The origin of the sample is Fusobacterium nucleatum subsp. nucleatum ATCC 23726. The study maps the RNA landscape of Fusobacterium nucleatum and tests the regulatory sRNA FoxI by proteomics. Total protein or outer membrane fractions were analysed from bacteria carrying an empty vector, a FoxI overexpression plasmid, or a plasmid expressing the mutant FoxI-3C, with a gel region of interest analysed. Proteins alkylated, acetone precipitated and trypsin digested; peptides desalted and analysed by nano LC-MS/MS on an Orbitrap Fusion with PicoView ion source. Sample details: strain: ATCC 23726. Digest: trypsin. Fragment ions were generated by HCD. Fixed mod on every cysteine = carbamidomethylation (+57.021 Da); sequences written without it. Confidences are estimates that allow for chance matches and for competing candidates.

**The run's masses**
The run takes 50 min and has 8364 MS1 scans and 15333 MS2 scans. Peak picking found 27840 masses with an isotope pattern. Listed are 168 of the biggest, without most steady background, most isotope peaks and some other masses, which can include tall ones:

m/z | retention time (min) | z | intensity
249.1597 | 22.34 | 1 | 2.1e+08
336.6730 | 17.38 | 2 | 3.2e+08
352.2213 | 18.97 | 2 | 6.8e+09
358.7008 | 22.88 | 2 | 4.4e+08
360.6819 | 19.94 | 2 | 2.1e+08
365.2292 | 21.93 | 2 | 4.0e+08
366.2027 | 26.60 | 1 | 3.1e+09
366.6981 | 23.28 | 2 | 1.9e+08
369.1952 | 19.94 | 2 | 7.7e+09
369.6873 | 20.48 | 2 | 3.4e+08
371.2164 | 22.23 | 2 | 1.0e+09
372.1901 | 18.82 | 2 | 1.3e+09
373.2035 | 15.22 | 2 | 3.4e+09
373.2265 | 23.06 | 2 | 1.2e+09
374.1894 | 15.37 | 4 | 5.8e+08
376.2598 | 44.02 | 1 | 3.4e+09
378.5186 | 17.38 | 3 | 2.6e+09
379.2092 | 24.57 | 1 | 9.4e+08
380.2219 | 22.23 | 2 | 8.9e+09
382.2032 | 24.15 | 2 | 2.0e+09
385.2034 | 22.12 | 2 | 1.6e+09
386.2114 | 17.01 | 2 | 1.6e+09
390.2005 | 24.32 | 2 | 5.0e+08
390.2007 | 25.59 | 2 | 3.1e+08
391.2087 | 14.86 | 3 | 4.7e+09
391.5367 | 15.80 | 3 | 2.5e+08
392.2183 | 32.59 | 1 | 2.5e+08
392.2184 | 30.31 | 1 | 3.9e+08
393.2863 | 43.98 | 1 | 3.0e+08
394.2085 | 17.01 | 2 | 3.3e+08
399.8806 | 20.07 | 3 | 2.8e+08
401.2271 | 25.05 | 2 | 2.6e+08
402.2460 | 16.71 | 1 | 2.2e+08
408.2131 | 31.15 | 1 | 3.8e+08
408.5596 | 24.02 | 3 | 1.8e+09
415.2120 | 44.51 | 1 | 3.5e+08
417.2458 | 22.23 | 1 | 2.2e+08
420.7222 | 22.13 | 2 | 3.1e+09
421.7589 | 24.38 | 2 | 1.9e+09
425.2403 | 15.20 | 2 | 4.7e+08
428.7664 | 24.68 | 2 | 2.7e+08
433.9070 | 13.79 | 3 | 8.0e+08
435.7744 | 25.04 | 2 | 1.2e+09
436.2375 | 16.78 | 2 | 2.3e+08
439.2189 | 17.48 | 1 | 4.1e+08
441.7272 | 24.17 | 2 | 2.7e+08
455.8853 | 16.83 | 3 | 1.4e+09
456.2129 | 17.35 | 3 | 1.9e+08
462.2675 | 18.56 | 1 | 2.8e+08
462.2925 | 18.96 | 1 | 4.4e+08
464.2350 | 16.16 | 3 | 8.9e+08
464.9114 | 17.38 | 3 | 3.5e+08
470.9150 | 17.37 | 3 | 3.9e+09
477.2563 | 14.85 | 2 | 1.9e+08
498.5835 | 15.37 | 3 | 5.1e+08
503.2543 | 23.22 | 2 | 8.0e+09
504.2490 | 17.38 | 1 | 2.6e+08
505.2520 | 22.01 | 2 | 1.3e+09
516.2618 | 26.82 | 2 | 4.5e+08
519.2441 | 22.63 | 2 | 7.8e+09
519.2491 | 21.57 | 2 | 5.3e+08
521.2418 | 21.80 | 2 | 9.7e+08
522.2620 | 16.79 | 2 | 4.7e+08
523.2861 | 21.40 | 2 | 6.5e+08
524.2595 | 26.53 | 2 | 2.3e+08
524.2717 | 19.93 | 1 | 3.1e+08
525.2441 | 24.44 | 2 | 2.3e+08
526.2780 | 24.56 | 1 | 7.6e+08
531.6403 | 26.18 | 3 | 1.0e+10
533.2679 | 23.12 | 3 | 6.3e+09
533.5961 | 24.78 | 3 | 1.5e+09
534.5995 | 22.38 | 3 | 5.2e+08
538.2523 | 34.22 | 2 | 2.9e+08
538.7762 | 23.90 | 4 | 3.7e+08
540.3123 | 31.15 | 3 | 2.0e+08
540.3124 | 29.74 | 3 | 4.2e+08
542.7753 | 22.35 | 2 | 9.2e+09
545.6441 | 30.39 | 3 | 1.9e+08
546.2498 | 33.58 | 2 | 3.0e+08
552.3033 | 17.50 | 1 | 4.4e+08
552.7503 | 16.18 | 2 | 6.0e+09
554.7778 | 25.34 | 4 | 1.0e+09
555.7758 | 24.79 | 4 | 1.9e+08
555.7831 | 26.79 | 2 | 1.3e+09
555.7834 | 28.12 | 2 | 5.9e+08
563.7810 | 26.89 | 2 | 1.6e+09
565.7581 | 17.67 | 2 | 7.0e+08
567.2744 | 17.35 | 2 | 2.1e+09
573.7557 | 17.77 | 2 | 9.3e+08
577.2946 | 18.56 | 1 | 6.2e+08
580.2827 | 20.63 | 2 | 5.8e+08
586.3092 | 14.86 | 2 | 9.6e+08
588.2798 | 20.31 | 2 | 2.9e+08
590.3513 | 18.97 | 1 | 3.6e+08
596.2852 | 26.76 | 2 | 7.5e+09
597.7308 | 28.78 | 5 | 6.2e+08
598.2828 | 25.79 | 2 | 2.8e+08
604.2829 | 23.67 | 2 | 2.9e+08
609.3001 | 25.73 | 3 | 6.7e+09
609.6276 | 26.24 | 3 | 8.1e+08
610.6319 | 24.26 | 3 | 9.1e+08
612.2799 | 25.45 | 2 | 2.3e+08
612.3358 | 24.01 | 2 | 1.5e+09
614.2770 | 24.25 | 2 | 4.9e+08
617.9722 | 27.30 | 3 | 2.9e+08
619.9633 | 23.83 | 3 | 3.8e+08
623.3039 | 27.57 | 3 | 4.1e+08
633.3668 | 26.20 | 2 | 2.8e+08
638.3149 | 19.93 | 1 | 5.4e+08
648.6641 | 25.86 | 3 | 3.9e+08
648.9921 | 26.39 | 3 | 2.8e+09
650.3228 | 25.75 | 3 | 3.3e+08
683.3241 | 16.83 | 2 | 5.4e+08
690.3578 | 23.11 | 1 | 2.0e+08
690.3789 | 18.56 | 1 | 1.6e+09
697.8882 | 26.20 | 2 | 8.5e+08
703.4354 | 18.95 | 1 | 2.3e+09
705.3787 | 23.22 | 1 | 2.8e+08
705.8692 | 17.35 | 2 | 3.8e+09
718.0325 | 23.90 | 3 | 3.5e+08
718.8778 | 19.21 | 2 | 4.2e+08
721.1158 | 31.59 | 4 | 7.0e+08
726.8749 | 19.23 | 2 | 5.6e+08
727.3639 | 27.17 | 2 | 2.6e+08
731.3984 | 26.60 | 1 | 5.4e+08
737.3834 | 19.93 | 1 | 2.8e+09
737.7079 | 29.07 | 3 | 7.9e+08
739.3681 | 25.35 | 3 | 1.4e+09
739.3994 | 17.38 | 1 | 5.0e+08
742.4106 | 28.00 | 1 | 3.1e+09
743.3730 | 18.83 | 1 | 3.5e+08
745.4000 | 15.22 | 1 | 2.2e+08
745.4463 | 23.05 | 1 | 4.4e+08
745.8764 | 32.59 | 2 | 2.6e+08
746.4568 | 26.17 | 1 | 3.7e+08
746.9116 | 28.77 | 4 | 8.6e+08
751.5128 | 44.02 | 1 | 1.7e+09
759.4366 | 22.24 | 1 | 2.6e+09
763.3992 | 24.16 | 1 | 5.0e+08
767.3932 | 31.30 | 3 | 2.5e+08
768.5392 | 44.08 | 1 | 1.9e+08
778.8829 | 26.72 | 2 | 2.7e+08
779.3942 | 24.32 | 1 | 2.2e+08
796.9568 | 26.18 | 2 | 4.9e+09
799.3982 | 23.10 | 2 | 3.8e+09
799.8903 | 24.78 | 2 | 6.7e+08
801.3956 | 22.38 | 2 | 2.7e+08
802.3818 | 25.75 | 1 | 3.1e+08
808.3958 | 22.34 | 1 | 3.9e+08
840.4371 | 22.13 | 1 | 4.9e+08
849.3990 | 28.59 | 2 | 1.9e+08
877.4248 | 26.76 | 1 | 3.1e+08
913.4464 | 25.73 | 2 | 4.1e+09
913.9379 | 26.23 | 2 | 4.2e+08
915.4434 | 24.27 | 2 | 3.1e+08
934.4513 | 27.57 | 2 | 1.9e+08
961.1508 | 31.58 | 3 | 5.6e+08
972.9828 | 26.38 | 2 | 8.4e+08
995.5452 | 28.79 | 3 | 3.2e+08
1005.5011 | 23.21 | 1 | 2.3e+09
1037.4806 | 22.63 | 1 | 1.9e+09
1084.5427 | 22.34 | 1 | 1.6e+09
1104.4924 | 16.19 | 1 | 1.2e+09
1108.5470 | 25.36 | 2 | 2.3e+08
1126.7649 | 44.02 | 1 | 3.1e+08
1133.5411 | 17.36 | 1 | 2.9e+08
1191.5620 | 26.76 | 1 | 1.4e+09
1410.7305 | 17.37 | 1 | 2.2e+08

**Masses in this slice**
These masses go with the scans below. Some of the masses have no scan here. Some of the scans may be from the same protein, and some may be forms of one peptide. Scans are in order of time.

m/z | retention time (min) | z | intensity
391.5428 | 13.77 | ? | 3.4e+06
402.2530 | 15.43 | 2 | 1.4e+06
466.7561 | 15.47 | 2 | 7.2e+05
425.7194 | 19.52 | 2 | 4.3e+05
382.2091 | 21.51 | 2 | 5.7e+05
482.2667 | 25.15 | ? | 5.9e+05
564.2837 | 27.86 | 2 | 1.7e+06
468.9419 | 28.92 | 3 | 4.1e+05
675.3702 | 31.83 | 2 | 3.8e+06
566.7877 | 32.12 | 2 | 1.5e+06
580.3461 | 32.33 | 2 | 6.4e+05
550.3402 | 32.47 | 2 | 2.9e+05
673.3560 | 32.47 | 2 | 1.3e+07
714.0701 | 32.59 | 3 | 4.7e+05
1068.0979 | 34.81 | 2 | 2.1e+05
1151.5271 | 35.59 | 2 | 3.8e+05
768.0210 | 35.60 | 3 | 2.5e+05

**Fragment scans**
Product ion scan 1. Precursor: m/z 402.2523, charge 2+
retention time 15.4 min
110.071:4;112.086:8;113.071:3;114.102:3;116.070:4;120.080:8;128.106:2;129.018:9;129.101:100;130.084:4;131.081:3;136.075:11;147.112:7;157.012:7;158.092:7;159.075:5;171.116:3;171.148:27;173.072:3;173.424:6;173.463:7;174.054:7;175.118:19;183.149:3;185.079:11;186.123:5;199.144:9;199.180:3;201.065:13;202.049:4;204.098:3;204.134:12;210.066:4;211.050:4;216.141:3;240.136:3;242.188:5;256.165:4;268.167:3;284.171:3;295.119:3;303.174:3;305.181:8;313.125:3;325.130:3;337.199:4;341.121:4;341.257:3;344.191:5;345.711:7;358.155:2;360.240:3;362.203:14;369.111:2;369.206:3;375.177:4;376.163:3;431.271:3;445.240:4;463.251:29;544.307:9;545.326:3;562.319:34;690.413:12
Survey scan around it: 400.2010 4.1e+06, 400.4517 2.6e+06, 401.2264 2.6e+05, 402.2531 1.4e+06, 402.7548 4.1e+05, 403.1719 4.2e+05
Top hit: IKVTGTGK
Reliability: 99%
Fragment matches:
110.071:4 <?>;112.086:8 <?>;113.071:3 <?>;114.102:3 <?>;116.070:4 <?>;120.080:8 <?>;128.106:2 <?>;129.018:9 <?>;129.101:100 <y1-H2O>;130.084:4 <y1-NH3>;131.081:3 <?>;136.075:11 <?>;147.112:7 <y1>;157.012:7 <?>;158.092:7 <?>;159.075:5 <?>;171.116:3 <?>;171.148:27 <?>;173.072:3 <?>;173.424:6 <?>;173.463:7 <?>;174.054:7 <?>;175.118:19 <?>;183.149:3 <?>;185.079:11 <?>;186.123:5 <y2-H2O>;199.144:9 <?>;199.180:3 <?>;201.065:13 <?>;202.049:4 <?>;204.098:3 <?>;204.134:12 <y2>;210.066:4 <?>;211.050:4 <?>;216.141:3 <?>;240.136:3 <?>;242.188:5 <b2>;256.165:4 <?>;268.167:3 <?>;284.171:3 <?>;295.119:3 <?>;303.174:3 <?>;305.181:8 <y3>;313.125:3 <?>;325.130:3 <?>;337.199:4 <y7-NH3^2>;341.121:4 <?>;341.257:3 <b3>;344.191:5 <y4-H2O>;345.711:7 <y7^2>;358.155:2 <?>;360.240:3 <?>;362.203:14 <y4>;369.111:2 <?>;369.206:3 <?>;375.177:4 <?>;376.163:3 <?>;431.271:3 <?>;445.240:4 <y5-H2O>;463.251:29 <y5>;544.307:9 <y6-H2O>;545.326:3 <?>;562.319:34 <y6>;690.413:12 <y7>

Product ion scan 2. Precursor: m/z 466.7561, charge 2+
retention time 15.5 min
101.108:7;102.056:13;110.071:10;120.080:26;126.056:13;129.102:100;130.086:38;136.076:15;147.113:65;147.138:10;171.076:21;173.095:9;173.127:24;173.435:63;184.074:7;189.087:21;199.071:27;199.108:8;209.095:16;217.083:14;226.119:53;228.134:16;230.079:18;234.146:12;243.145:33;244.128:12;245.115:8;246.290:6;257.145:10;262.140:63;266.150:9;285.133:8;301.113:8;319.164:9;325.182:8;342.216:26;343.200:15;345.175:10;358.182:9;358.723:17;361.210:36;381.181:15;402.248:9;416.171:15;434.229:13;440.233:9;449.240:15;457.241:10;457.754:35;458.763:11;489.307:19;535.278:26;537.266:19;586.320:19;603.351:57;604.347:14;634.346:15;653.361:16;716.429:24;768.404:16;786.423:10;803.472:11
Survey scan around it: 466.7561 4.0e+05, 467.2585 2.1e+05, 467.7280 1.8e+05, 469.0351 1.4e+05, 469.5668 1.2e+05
Top hit: ESLNKVDK
Reliability: 99%
Fragment matches:
101.108:7 <imm(K)>;102.056:13 <a1>;110.071:10 <?>;120.080:26 <?>;126.056:13 <?>;129.102:100 <y1-H2O>;130.086:38 <y1-NH3>;136.076:15 <?>;147.113:65 <y1>;147.138:10 <?>;171.076:21 <?>;173.095:9 <?>;173.127:24 <?>;173.435:63 <?>;184.074:7 <?>;189.087:21 <a2>;199.071:27 <b2-H2O>;199.108:8 <?>;209.095:16 <?>;217.083:14 <b2>;226.119:53 <?>;228.134:16 <LN internal>;230.079:18 <?>;234.146:12 <?>;243.145:33 <NK internal>;244.128:12 <y2-H2O>;245.115:8 <y2-NH3>;246.290:6 <?>;257.145:10 <?>;262.140:63 <y2>;266.150:9 <?>;285.133:8 <?>;301.113:8 <?>;319.164:9 <?>;325.182:8 <?>;342.216:26 <NKV internal>;343.200:15 <y3-H2O>;345.175:10 <?>;358.182:9 <?>;358.723:17 <y6^2>;361.210:36 <y3>;381.181:15 <?>;402.248:9 <?>;416.171:15 <?>;434.229:13 <?>;440.233:9 <?>;449.240:15 <?>;457.241:10 <NKVD internal>;457.754:35 <parent-H2O^2>;458.763:11 <?>;489.307:19 <y4>;535.278:26 <?>;537.266:19 <?>;586.320:19 <y5-NH3>;603.351:57 <y5>;604.347:14 <?>;634.346:15 <?>;653.361:16 <b6-H2O>;716.429:24 <y6>;768.404:16 <b7-H2O>;786.423:10 <y7-NH3>;803.472:11 <y7>

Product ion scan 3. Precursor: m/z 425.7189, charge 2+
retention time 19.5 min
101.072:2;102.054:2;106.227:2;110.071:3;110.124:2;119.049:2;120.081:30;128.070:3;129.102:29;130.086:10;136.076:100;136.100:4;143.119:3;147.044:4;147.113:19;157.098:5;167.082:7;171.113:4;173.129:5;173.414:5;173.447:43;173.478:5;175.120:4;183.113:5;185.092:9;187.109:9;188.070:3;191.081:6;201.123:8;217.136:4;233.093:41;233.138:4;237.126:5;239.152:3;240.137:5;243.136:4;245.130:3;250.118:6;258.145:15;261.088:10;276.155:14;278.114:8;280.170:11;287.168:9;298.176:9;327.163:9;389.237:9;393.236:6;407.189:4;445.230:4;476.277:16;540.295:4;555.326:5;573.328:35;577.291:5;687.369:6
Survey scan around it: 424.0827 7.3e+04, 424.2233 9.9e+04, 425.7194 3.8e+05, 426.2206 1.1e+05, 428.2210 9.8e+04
Top hit: YNPSLEK
Reliability: 99%
Fragment matches:
101.072:2 <?>;102.054:2 <imm(E)>;106.227:2 <?>;110.071:3 <?>;110.124:2 <?>;119.049:2 <?>;120.081:30 <?>;128.070:3 <?>;129.102:29 <y1-H2O>;130.086:10 <y1-NH3>;136.076:100 <imm(Y)>;136.100:4 <?>;143.119:3 <?>;147.044:4 <?>;147.113:19 <y1>;157.098:5 <PS-CO internal>;167.082:7 <PS-H2O internal>;171.113:4 <?>;173.129:5 <SL-CO internal>;173.414:5 <?>;173.447:43 <?>;173.478:5 <?>;175.120:4 <?>;183.113:5 <SL-H2O internal>;185.092:9 <PS internal>;187.109:9 <?>;188.070:3 <?>;191.081:6 <?>;201.123:8 <SL internal>;217.136:4 <?>;233.093:41 <?>;233.138:4 <?>;237.126:5 <?>;239.152:3 <?>;240.137:5 <?>;243.136:4 <LE internal>;245.130:3 <?>;250.118:6 <a2>;258.145:15 <y2-H2O>;261.088:10 <b2-NH3>;276.155:14 <y2>;278.114:8 <b2>;280.170:11 <?>;287.168:9 <y5^2>;298.176:9 <PSL internal>;327.163:9 <?>;389.237:9 <y3>;393.236:6 <?>;407.189:4 <?>;445.230:4 <?>;476.277:16 <y4>;540.295:4 <?>;555.326:5 <?>;573.328:35 <y5>;577.291:5 <?>;687.369:6 <y6>

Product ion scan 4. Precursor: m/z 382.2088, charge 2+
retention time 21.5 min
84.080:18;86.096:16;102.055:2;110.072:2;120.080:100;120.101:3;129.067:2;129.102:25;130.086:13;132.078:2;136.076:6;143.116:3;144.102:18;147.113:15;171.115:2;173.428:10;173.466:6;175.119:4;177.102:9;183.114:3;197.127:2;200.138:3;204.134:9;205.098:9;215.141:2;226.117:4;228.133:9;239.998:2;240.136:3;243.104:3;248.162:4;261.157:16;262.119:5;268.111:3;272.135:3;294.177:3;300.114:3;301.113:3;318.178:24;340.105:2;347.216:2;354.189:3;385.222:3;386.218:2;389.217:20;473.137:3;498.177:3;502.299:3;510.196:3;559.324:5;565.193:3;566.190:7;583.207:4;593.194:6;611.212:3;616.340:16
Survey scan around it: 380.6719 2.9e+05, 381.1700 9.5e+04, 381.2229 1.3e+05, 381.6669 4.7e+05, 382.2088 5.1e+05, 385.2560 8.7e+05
Top hit: GFLANNK
Reliability: 85%
Fragment matches:
84.080:18 <imm(K-NH3)>;86.096:16 <imm(L/I)>;102.055:2 <?>;110.072:2 <?>;120.080:100 <imm(F)>;120.101:3 <?>;129.067:2 <?>;129.102:25 <y1-H2O>;130.086:13 <y1-NH3>;132.078:2 <?>;136.076:6 <?>;143.116:3 <?>;144.102:18 <?>;147.113:15 <y1>;171.115:2 <?>;173.428:10 <?>;173.466:6 <?>;175.119:4 <?>;177.102:9 <a2>;183.114:3 <?>;197.127:2 <?>;200.138:3 <?>;204.134:9 <?>;205.098:9 <b2>;215.141:2 <?>;226.117:4 <?>;228.133:9 <?>;239.998:2 <?>;240.136:3 <?>;243.104:3 <?>;248.162:4 <?>;261.157:16 <y2>;262.119:5 <?>;268.111:3 <?>;272.135:3 <?>;294.177:3 <?>;300.114:3 <?>;301.113:3 <?>;318.178:24 <b3>;340.105:2 <?>;347.216:2 <?>;354.189:3 <?>;385.222:3 <?>;386.218:2 <?>;389.217:20 <b4>;473.137:3 <?>;498.177:3 <?>;502.299:3 <?>;510.196:3 <?>;559.324:5 <y5>;565.193:3 <?>;566.190:7 <?>;583.207:4 <?>;593.194:6 <?>;611.212:3 <?>;616.340:16 <?>

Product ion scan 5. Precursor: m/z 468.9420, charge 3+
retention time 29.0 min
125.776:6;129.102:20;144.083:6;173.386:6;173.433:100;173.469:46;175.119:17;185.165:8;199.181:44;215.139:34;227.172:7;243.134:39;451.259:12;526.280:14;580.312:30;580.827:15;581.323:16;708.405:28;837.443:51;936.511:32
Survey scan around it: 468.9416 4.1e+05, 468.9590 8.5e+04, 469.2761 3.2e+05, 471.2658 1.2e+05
Top hit: LIELVEKEYLR
Reliability: 99%
Fragment matches:
125.776:6 <?>;129.102:20 <?>;144.083:6 <?>;173.386:6 <?>;173.433:100 <?>;173.469:46 <?>;175.119:17 <y1>;185.165:8 <?>;199.181:44 <a2>;215.139:34 <IE-CO internal>;227.172:7 <b2>;243.134:39 <IE internal>;451.259:12 <y3>;526.280:14 <?>;580.312:30 <y4>;580.827:15 <y9-H2O^2>;581.323:16 <y9-NH3^2>;708.405:28 <y5>;837.443:51 <y6>;936.511:32 <y7>

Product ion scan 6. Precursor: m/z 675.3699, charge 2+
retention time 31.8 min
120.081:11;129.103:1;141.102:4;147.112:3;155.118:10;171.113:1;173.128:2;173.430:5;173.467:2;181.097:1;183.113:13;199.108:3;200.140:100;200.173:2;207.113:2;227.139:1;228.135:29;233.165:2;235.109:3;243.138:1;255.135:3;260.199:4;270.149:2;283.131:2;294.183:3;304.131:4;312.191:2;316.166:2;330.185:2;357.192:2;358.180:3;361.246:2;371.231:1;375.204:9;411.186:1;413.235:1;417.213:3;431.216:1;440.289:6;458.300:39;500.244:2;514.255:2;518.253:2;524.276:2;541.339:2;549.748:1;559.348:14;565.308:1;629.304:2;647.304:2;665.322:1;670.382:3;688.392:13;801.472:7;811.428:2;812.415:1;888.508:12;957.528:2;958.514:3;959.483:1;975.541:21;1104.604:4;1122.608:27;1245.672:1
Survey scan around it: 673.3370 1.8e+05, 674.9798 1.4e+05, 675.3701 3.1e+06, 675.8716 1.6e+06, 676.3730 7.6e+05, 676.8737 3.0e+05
Top hit: NIFSSIETPTIK
Reliability: 99%
Fragment matches:
120.081:11 <imm(F)>;129.103:1 <y1-H2O>;141.102:4 <?>;147.112:3 <y1>;155.118:10 <?>;171.113:1 <TP-CO internal>;173.128:2 <?>;173.430:5 <?>;173.467:2 <?>;181.097:1 <TP-H2O internal>;183.113:13 <?>;199.108:3 <TP internal>;200.140:100 <a2>;200.173:2 <?>;207.113:2 <FS-CO internal>;227.139:1 <?>;228.135:29 <b2>;233.165:2 <?>;235.109:3 <FS internal>;243.138:1 <?>;255.135:3 <?>;260.199:4 <y2>;270.149:2 <?>;283.131:2 <?>;294.183:3 <PTI-H2O internal>;304.131:4 <?>;312.191:2 <PTI internal>;316.166:2 <?>;330.185:2 <?>;357.192:2 <b3-H2O>;358.180:3 <b3-NH3>;361.246:2 <y3>;371.231:1 <?>;375.204:9 <b3>;411.186:1 <?>;413.235:1 <?>;417.213:3 <?>;431.216:1 <SIET internal>;440.289:6 <y4-H2O>;458.300:39 <y4>;500.244:2 <?>;514.255:2 <?>;518.253:2 <?>;524.276:2 <?>;541.339:2 <y5-H2O>;549.748:1 <?>;559.348:14 <y5>;565.308:1 <?>;629.304:2 <?>;647.304:2 <?>;665.322:1 <?>;670.382:3 <y6-H2O>;688.392:13 <y6>;801.472:7 <y7>;811.428:2 <?>;812.415:1 <?>;888.508:12 <y8>;957.528:2 <y9-H2O>;958.514:3 <y9-NH3>;959.483:1 <?>;975.541:21 <y9>;1104.604:4 <y10-H2O>;1122.608:27 <y10>;1245.672:1 <?>

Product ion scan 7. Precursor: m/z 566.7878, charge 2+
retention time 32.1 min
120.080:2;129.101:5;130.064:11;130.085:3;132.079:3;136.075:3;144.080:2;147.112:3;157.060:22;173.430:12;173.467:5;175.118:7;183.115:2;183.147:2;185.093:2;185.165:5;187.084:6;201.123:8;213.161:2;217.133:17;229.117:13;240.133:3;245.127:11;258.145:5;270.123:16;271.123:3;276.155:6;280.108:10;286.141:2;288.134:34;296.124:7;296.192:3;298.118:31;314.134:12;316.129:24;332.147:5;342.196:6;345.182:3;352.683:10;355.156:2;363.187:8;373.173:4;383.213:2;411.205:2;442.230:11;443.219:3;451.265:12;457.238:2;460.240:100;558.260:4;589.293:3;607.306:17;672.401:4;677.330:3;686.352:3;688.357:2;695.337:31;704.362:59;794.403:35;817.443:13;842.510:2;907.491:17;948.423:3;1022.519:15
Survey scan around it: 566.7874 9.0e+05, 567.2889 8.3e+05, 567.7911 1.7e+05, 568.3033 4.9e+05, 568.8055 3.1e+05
Top hit: EWLPFPSEK
Reliability: 99%
Fragment matches:
120.080:2 <imm(F)>;129.101:5 <y1-H2O>;130.064:11 <?>;130.085:3 <y1-NH3>;132.079:3 <?>;136.075:3 <?>;144.080:2 <?>;147.112:3 <y1>;157.060:22 <?>;173.430:12 <?>;173.467:5 <?>;175.118:7 <?>;183.115:2 <?>;183.147:2 <?>;185.093:2 <PS internal>;185.165:5 <?>;187.084:6 <?>;201.123:8 <?>;213.161:2 <?>;217.133:17 <PF-CO internal>;229.117:13 <?>;240.133:3 <?>;245.127:11 <PF internal>;258.145:5 <y2-H2O>;270.123:16 <?>;271.123:3 <?>;276.155:6 <y2>;280.108:10 <?>;286.141:2 <?>;288.134:34 <a2>;296.124:7 <PSE-H2O internal>;296.192:3 <?>;298.118:31 <b2-H2O>;314.134:12 <PSE internal>;316.129:24 <b2>;332.147:5 <?>;342.196:6 <?>;345.182:3 <?>;352.683:10 <y6^2>;355.156:2 <?>;363.187:8 <y3>;373.173:4 <?>;383.213:2 <?>;411.205:2 <b3-H2O>;442.230:11 <y4-H2O>;443.219:3 <?>;451.265:12 <?>;457.238:2 <?>;460.240:100 <y4>;558.260:4 <?>;589.293:3 <y5-H2O>;607.306:17 <y5>;672.401:4 <?>;677.330:3 <?>;686.352:3 <y6-H2O>;688.357:2 <?>;695.337:31 <?>;704.362:59 <y6>;794.403:35 <?>;817.443:13 <y7>;842.510:2 <?>;907.491:17 <?>;948.423:3 <?>;1022.519:15 <?>

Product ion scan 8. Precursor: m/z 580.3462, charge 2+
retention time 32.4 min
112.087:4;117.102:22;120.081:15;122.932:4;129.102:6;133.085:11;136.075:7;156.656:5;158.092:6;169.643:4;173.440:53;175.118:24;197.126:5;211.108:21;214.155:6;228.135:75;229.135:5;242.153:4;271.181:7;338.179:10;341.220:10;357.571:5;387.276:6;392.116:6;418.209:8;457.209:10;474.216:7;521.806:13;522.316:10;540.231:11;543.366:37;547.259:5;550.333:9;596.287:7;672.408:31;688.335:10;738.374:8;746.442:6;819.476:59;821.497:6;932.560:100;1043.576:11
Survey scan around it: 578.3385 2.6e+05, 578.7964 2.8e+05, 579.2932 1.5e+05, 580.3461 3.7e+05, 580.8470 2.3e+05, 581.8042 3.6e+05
Top hit: VQLFEGVVIR
Reliability: 99%
Fragment matches:
112.087:4 <imm(R-NH3)>;117.102:22 <?>;120.081:15 <imm(F)>;122.932:4 <?>;129.102:6 <?>;133.085:11 <?>;136.075:7 <?>;156.656:5 <?>;158.092:6 <y1-NH3>;169.643:4 <?>;173.440:53 <?>;175.118:24 <y1>;197.126:5 <?>;211.108:21 <b2-NH3>;214.155:6 <QL-CO internal>;228.135:75 <b2>;229.135:5 <?>;242.153:4 <QL internal>;271.181:7 <y2-NH3>;338.179:10 <?>;341.220:10 <b3>;357.571:5 <?>;387.276:6 <y3>;392.116:6 <?>;418.209:8 <?>;457.209:10 <?>;474.216:7 <?>;521.806:13 <y9-H2O^2>;522.316:10 <?>;540.231:11 <?>;543.366:37 <y5>;547.259:5 <?>;550.333:9 <?>;596.287:7 <?>;672.408:31 <y6>;688.335:10 <?>;738.374:8 <?>;746.442:6 <?>;819.476:59 <y7>;821.497:6 <?>;932.560:100 <y8>;1043.576:11 <y9-NH3>

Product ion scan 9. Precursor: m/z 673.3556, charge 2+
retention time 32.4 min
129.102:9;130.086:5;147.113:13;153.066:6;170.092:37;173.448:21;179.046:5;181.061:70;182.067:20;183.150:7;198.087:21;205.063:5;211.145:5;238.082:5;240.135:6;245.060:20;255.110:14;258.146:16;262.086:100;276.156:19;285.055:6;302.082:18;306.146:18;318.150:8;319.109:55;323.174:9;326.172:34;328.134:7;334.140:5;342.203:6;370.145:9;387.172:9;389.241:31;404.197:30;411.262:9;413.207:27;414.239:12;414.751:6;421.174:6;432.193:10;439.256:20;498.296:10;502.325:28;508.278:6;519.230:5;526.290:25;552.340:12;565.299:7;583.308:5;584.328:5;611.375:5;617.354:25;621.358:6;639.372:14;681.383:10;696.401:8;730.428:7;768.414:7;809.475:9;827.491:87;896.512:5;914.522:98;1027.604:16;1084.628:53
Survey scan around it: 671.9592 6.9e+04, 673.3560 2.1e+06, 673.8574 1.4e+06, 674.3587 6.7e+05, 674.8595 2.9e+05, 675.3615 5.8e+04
Top hit: NM(+15.99)GISPIDILEK
Reliability: 99%
Fragment matches:
129.102:9 <y1-H2O>;130.086:5 <y1-NH3>;147.113:13 <y1>;153.066:6 <?>;170.092:37 <?>;173.448:21 <?>;179.046:5 <?>;181.061:70 <?>;182.067:20 <?>;183.150:7 <PI-CO internal>;198.087:21 <b2-CH4SO>;205.063:5 <M(+15.99)G internal>;211.145:5 <PI internal>;238.082:5 <?>;240.135:6 <?>;245.060:20 <b2-NH3>;255.110:14 <b3-CH4SO>;258.146:16 <y2-H2O>;262.086:100 <b2>;276.156:19 <y2>;285.055:6 <?>;302.082:18 <b3-NH3>;306.146:18 <?>;318.150:8 <M(+15.99)GI internal>;319.109:55 <b3>;323.174:9 <?>;326.172:34 <PID internal>;328.134:7 <?>;334.140:5 <?>;342.203:6 <IDI internal>;370.145:9 <?>;387.172:9 <?>;389.241:31 <y3>;404.197:30 <a4>;411.262:9 <ISPI internal>;413.207:27 <SPID internal>;414.239:12 <?>;414.751:6 <?>;421.174:6 <?>;432.193:10 <b4>;439.256:20 <PIDI internal>;498.296:10 <?>;502.325:28 <y4>;508.278:6 <?>;519.230:5 <b5>;526.290:25 <?>;552.340:12 <PIDIL internal>;565.299:7 <?>;583.308:5 <?>;584.328:5 <?>;611.375:5 <?>;617.354:25 <y5>;621.358:6 <?>;639.372:14 <?>;681.383:10 <PIDILE internal>;696.401:8 <?>;730.428:7 <?>;768.414:7 <?>;809.475:9 <y7-H2O>;827.491:87 <y7>;896.512:5 <y8-H2O>;914.522:98 <y8>;1027.604:16 <y9>;1084.628:53 <y10>

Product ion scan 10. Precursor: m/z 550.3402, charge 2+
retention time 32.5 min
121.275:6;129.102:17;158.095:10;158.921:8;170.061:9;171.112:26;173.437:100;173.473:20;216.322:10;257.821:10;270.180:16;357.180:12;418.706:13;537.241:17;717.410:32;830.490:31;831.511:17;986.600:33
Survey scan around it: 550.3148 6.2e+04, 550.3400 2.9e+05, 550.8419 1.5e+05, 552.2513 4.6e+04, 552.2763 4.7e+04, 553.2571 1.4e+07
Top hit: IGVIENLLTK
Reliability: 90%
Fragment matches:
121.275:6 <?>;129.102:17 <y1-H2O>;158.095:10 <?>;158.921:8 <?>;170.061:9 <?>;171.112:26 <b2>;173.437:100 <?>;173.473:20 <?>;216.322:10 <?>;257.821:10 <?>;270.180:16 <b3>;357.180:12 <?>;418.706:13 <?>;537.241:17 <?>;717.410:32 <y6>;830.490:31 <y7>;831.511:17 <?>;986.600:33 <?>

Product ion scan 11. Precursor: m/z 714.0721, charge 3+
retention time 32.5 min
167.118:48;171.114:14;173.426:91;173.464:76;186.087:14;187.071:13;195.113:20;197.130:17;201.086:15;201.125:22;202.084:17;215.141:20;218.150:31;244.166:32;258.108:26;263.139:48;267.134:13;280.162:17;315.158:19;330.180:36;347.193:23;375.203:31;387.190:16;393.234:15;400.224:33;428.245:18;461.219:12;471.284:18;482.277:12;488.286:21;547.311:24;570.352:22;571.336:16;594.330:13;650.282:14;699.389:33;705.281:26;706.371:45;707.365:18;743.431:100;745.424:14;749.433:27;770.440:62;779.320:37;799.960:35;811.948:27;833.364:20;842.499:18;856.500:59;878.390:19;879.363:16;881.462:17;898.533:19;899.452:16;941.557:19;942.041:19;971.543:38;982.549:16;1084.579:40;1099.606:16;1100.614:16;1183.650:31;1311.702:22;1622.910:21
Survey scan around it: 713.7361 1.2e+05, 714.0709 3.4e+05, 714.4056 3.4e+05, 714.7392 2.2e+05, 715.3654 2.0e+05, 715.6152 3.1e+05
Top hit: GAEGILTLGDLKEVPVTVEAK with an M+1 precursor
Reliability: 99%
Fragment matches:
167.118:48 <?>;171.114:14 <?>;173.426:91 <?>;173.464:76 <?>;186.087:14 <?>;187.071:13 <?>;195.113:20 <?>;197.130:17 <?>;201.086:15 <?>;201.125:22 <y2-NH3>;202.084:17 <?>;215.141:20 <?>;218.150:31 <y2>;244.166:32 <?>;258.108:26 <b3>;263.139:48 <?>;267.134:13 <?>;280.162:17 <?>;315.158:19 <?>;330.180:36 <?>;347.193:23 <y3>;375.203:31 <?>;387.190:16 <TLGD internal>;393.234:15 <?>;400.224:33 <?>;428.245:18 <?>;461.219:12 <?>;471.284:18 <?>;482.277:12 <?>;488.286:21 <?>;547.311:24 <y5>;570.352:22 <?>;571.336:16 <?>;594.330:13 <?>;650.282:14 <?>;699.389:33 <?>;705.281:26 <?>;706.371:45 <?>;707.365:18 <?>;743.431:100 <y7>;745.424:14 <?>;749.433:27 <y14^2>;770.440:62 <?>;779.320:37 <?>;799.960:35 <y15^2>;811.948:27 <?>;833.364:20 <?>;842.499:18 <y8>;856.500:59 <y16^2>;878.390:19 <?>;879.363:16 <?>;881.462:17 <?>;898.533:19 <?>;899.452:16 <?>;941.557:19 <y18^2>;942.041:19 <?>;971.543:38 <y9>;982.549:16 <?>;1084.579:40 <?>;1099.606:16 <?>;1100.614:16 <?>;1183.650:31 <?>;1311.702:22 <?>;1622.910:21 <?>

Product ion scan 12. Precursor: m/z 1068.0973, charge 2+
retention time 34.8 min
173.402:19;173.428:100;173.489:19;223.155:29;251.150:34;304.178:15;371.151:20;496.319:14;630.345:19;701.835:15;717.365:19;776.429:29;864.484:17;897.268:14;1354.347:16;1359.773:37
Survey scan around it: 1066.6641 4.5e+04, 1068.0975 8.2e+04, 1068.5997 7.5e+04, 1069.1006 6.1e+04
Top hit: HLAQGVGIPTLAIFSPSADLK
Reliability: 60%
Fragment matches:
173.402:19 <?>;173.428:100 <?>;173.489:19 <?>;223.155:29 <a2>;251.150:34 <b2>;304.178:15 <b3-H2O>;371.151:20 <?>;496.319:14 <?>;630.345:19 <y6>;701.835:15 <?>;717.365:19 <y7>;776.429:29 <b8>;864.484:17 <?>;897.268:14 <?>;1354.347:16 <?>;1359.773:37 <y13>

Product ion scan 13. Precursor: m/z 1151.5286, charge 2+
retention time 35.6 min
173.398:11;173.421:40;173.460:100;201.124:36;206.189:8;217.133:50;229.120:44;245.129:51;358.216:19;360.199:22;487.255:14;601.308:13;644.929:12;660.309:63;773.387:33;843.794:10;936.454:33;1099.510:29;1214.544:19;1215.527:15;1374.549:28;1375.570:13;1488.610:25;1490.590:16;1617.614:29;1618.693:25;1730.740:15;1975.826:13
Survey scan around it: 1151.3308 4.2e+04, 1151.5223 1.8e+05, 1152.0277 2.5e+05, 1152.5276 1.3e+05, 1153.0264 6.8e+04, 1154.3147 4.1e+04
Top hit: DLVPFLENCDYYIGNEGGAR
Reliability: 99%
Fragment matches:
173.398:11 <?>;173.421:40 <?>;173.460:100 <?>;201.124:36 <a2>;206.189:8 <?>;217.133:50 <PF-CO internal>;229.120:44 <b2>;245.129:51 <PF internal>;358.216:19 <?>;360.199:22 <y4>;487.255:14 <PFLE internal>;601.308:13 <?>;644.929:12 <?>;660.309:63 <y7>;773.387:33 <y8>;843.794:10 <?>;936.454:33 <y9>;1099.510:29 <y10>;1214.544:19 <y11>;1215.527:15 <?>;1374.549:28 <y12>;1375.570:13 <?>;1488.610:25 <y13>;1490.590:16 <?>;1617.614:29 <?>;1618.693:25 <?>;1730.740:15 <y15>;1975.826:13 <?>

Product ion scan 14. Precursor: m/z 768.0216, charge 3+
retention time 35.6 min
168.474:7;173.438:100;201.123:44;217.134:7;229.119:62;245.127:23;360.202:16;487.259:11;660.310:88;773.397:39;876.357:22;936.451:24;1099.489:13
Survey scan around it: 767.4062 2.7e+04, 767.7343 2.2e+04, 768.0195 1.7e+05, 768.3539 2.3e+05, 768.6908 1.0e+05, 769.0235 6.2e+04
Same neutral mass as scan 13, at another charge and at about the same time. Shared peaks include scan 13's b2, y4, y7, y8 and y9.
Top hit: DLVPFLENCDYYIGNEGGAR
Reliability: 90%
Fragment matches:
168.474:7 <?>;173.438:100 <?>;201.123:44 <a2>;217.134:7 <?>;229.119:62 <b2>;245.127:23 <y5^2>;360.202:16 <y4>;487.259:11 <PFLE internal>;660.310:88 <y7>;773.397:39 <y8>;876.357:22 <?>;936.451:24 <y9>;1099.489:13 <?>

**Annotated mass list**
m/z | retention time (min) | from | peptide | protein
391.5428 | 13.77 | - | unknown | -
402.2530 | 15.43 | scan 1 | IKVTGTGK | rpmI
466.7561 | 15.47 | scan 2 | ESLNKVDK | Heptosyltransferase (D5RA34)
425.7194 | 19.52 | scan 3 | YNPSLEK | nifJ
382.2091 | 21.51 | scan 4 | GFLANNK | Autotransporter beta-domain protein (A0A133NRD1)
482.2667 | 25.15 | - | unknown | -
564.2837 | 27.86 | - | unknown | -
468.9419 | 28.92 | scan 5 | LIELVEKEYLR | rplS
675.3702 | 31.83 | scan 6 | NIFSSIETPTIK | Heptosyltransferase (D5RA34)
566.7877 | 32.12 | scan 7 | EWLPFPSEK | Heptosyltransferase (D5RA34)
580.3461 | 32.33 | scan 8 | VQLFEGVVIR | rplS
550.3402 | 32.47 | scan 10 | IGVIENLLTK | pgk
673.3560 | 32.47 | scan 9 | NM(+15.99)GISPIDILEK | Heptosyltransferase (D5RA34)
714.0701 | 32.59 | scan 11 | GAEGILTLGDLKEVPVTVEAK with an M+1 precursor | C-type lysozyme inhibitor domain-containing protein (D5RFR6)
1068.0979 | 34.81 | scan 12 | HLAQGVGIPTLAIFSPSADLK (uncertain) | Heptosyltransferase (D5RA34), if the peptide is right
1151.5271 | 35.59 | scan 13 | DLVPFLENCDYYIGNEGGAR | Heptosyltransferase (D5RA34)
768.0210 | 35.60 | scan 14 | DLVPFLENCDYYIGNEGGAR | Heptosyltransferase (D5RA34)

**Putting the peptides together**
- Scans 2, 6, 7, 9, 13 and 14: 5 peptides of Heptosyltransferase (HMPREF0397_0069, D5RA34). These scans cover residues 132-139, 246-277 and 299-319 of its 358 residues. Scan 12 may belong here too.
- Scans 5 and 8: 2 peptides of Large ribosomal subunit protein bL19 (rplS, Q8RG80). These scans cover residues 5-15 and 41-50 of its 116 residues.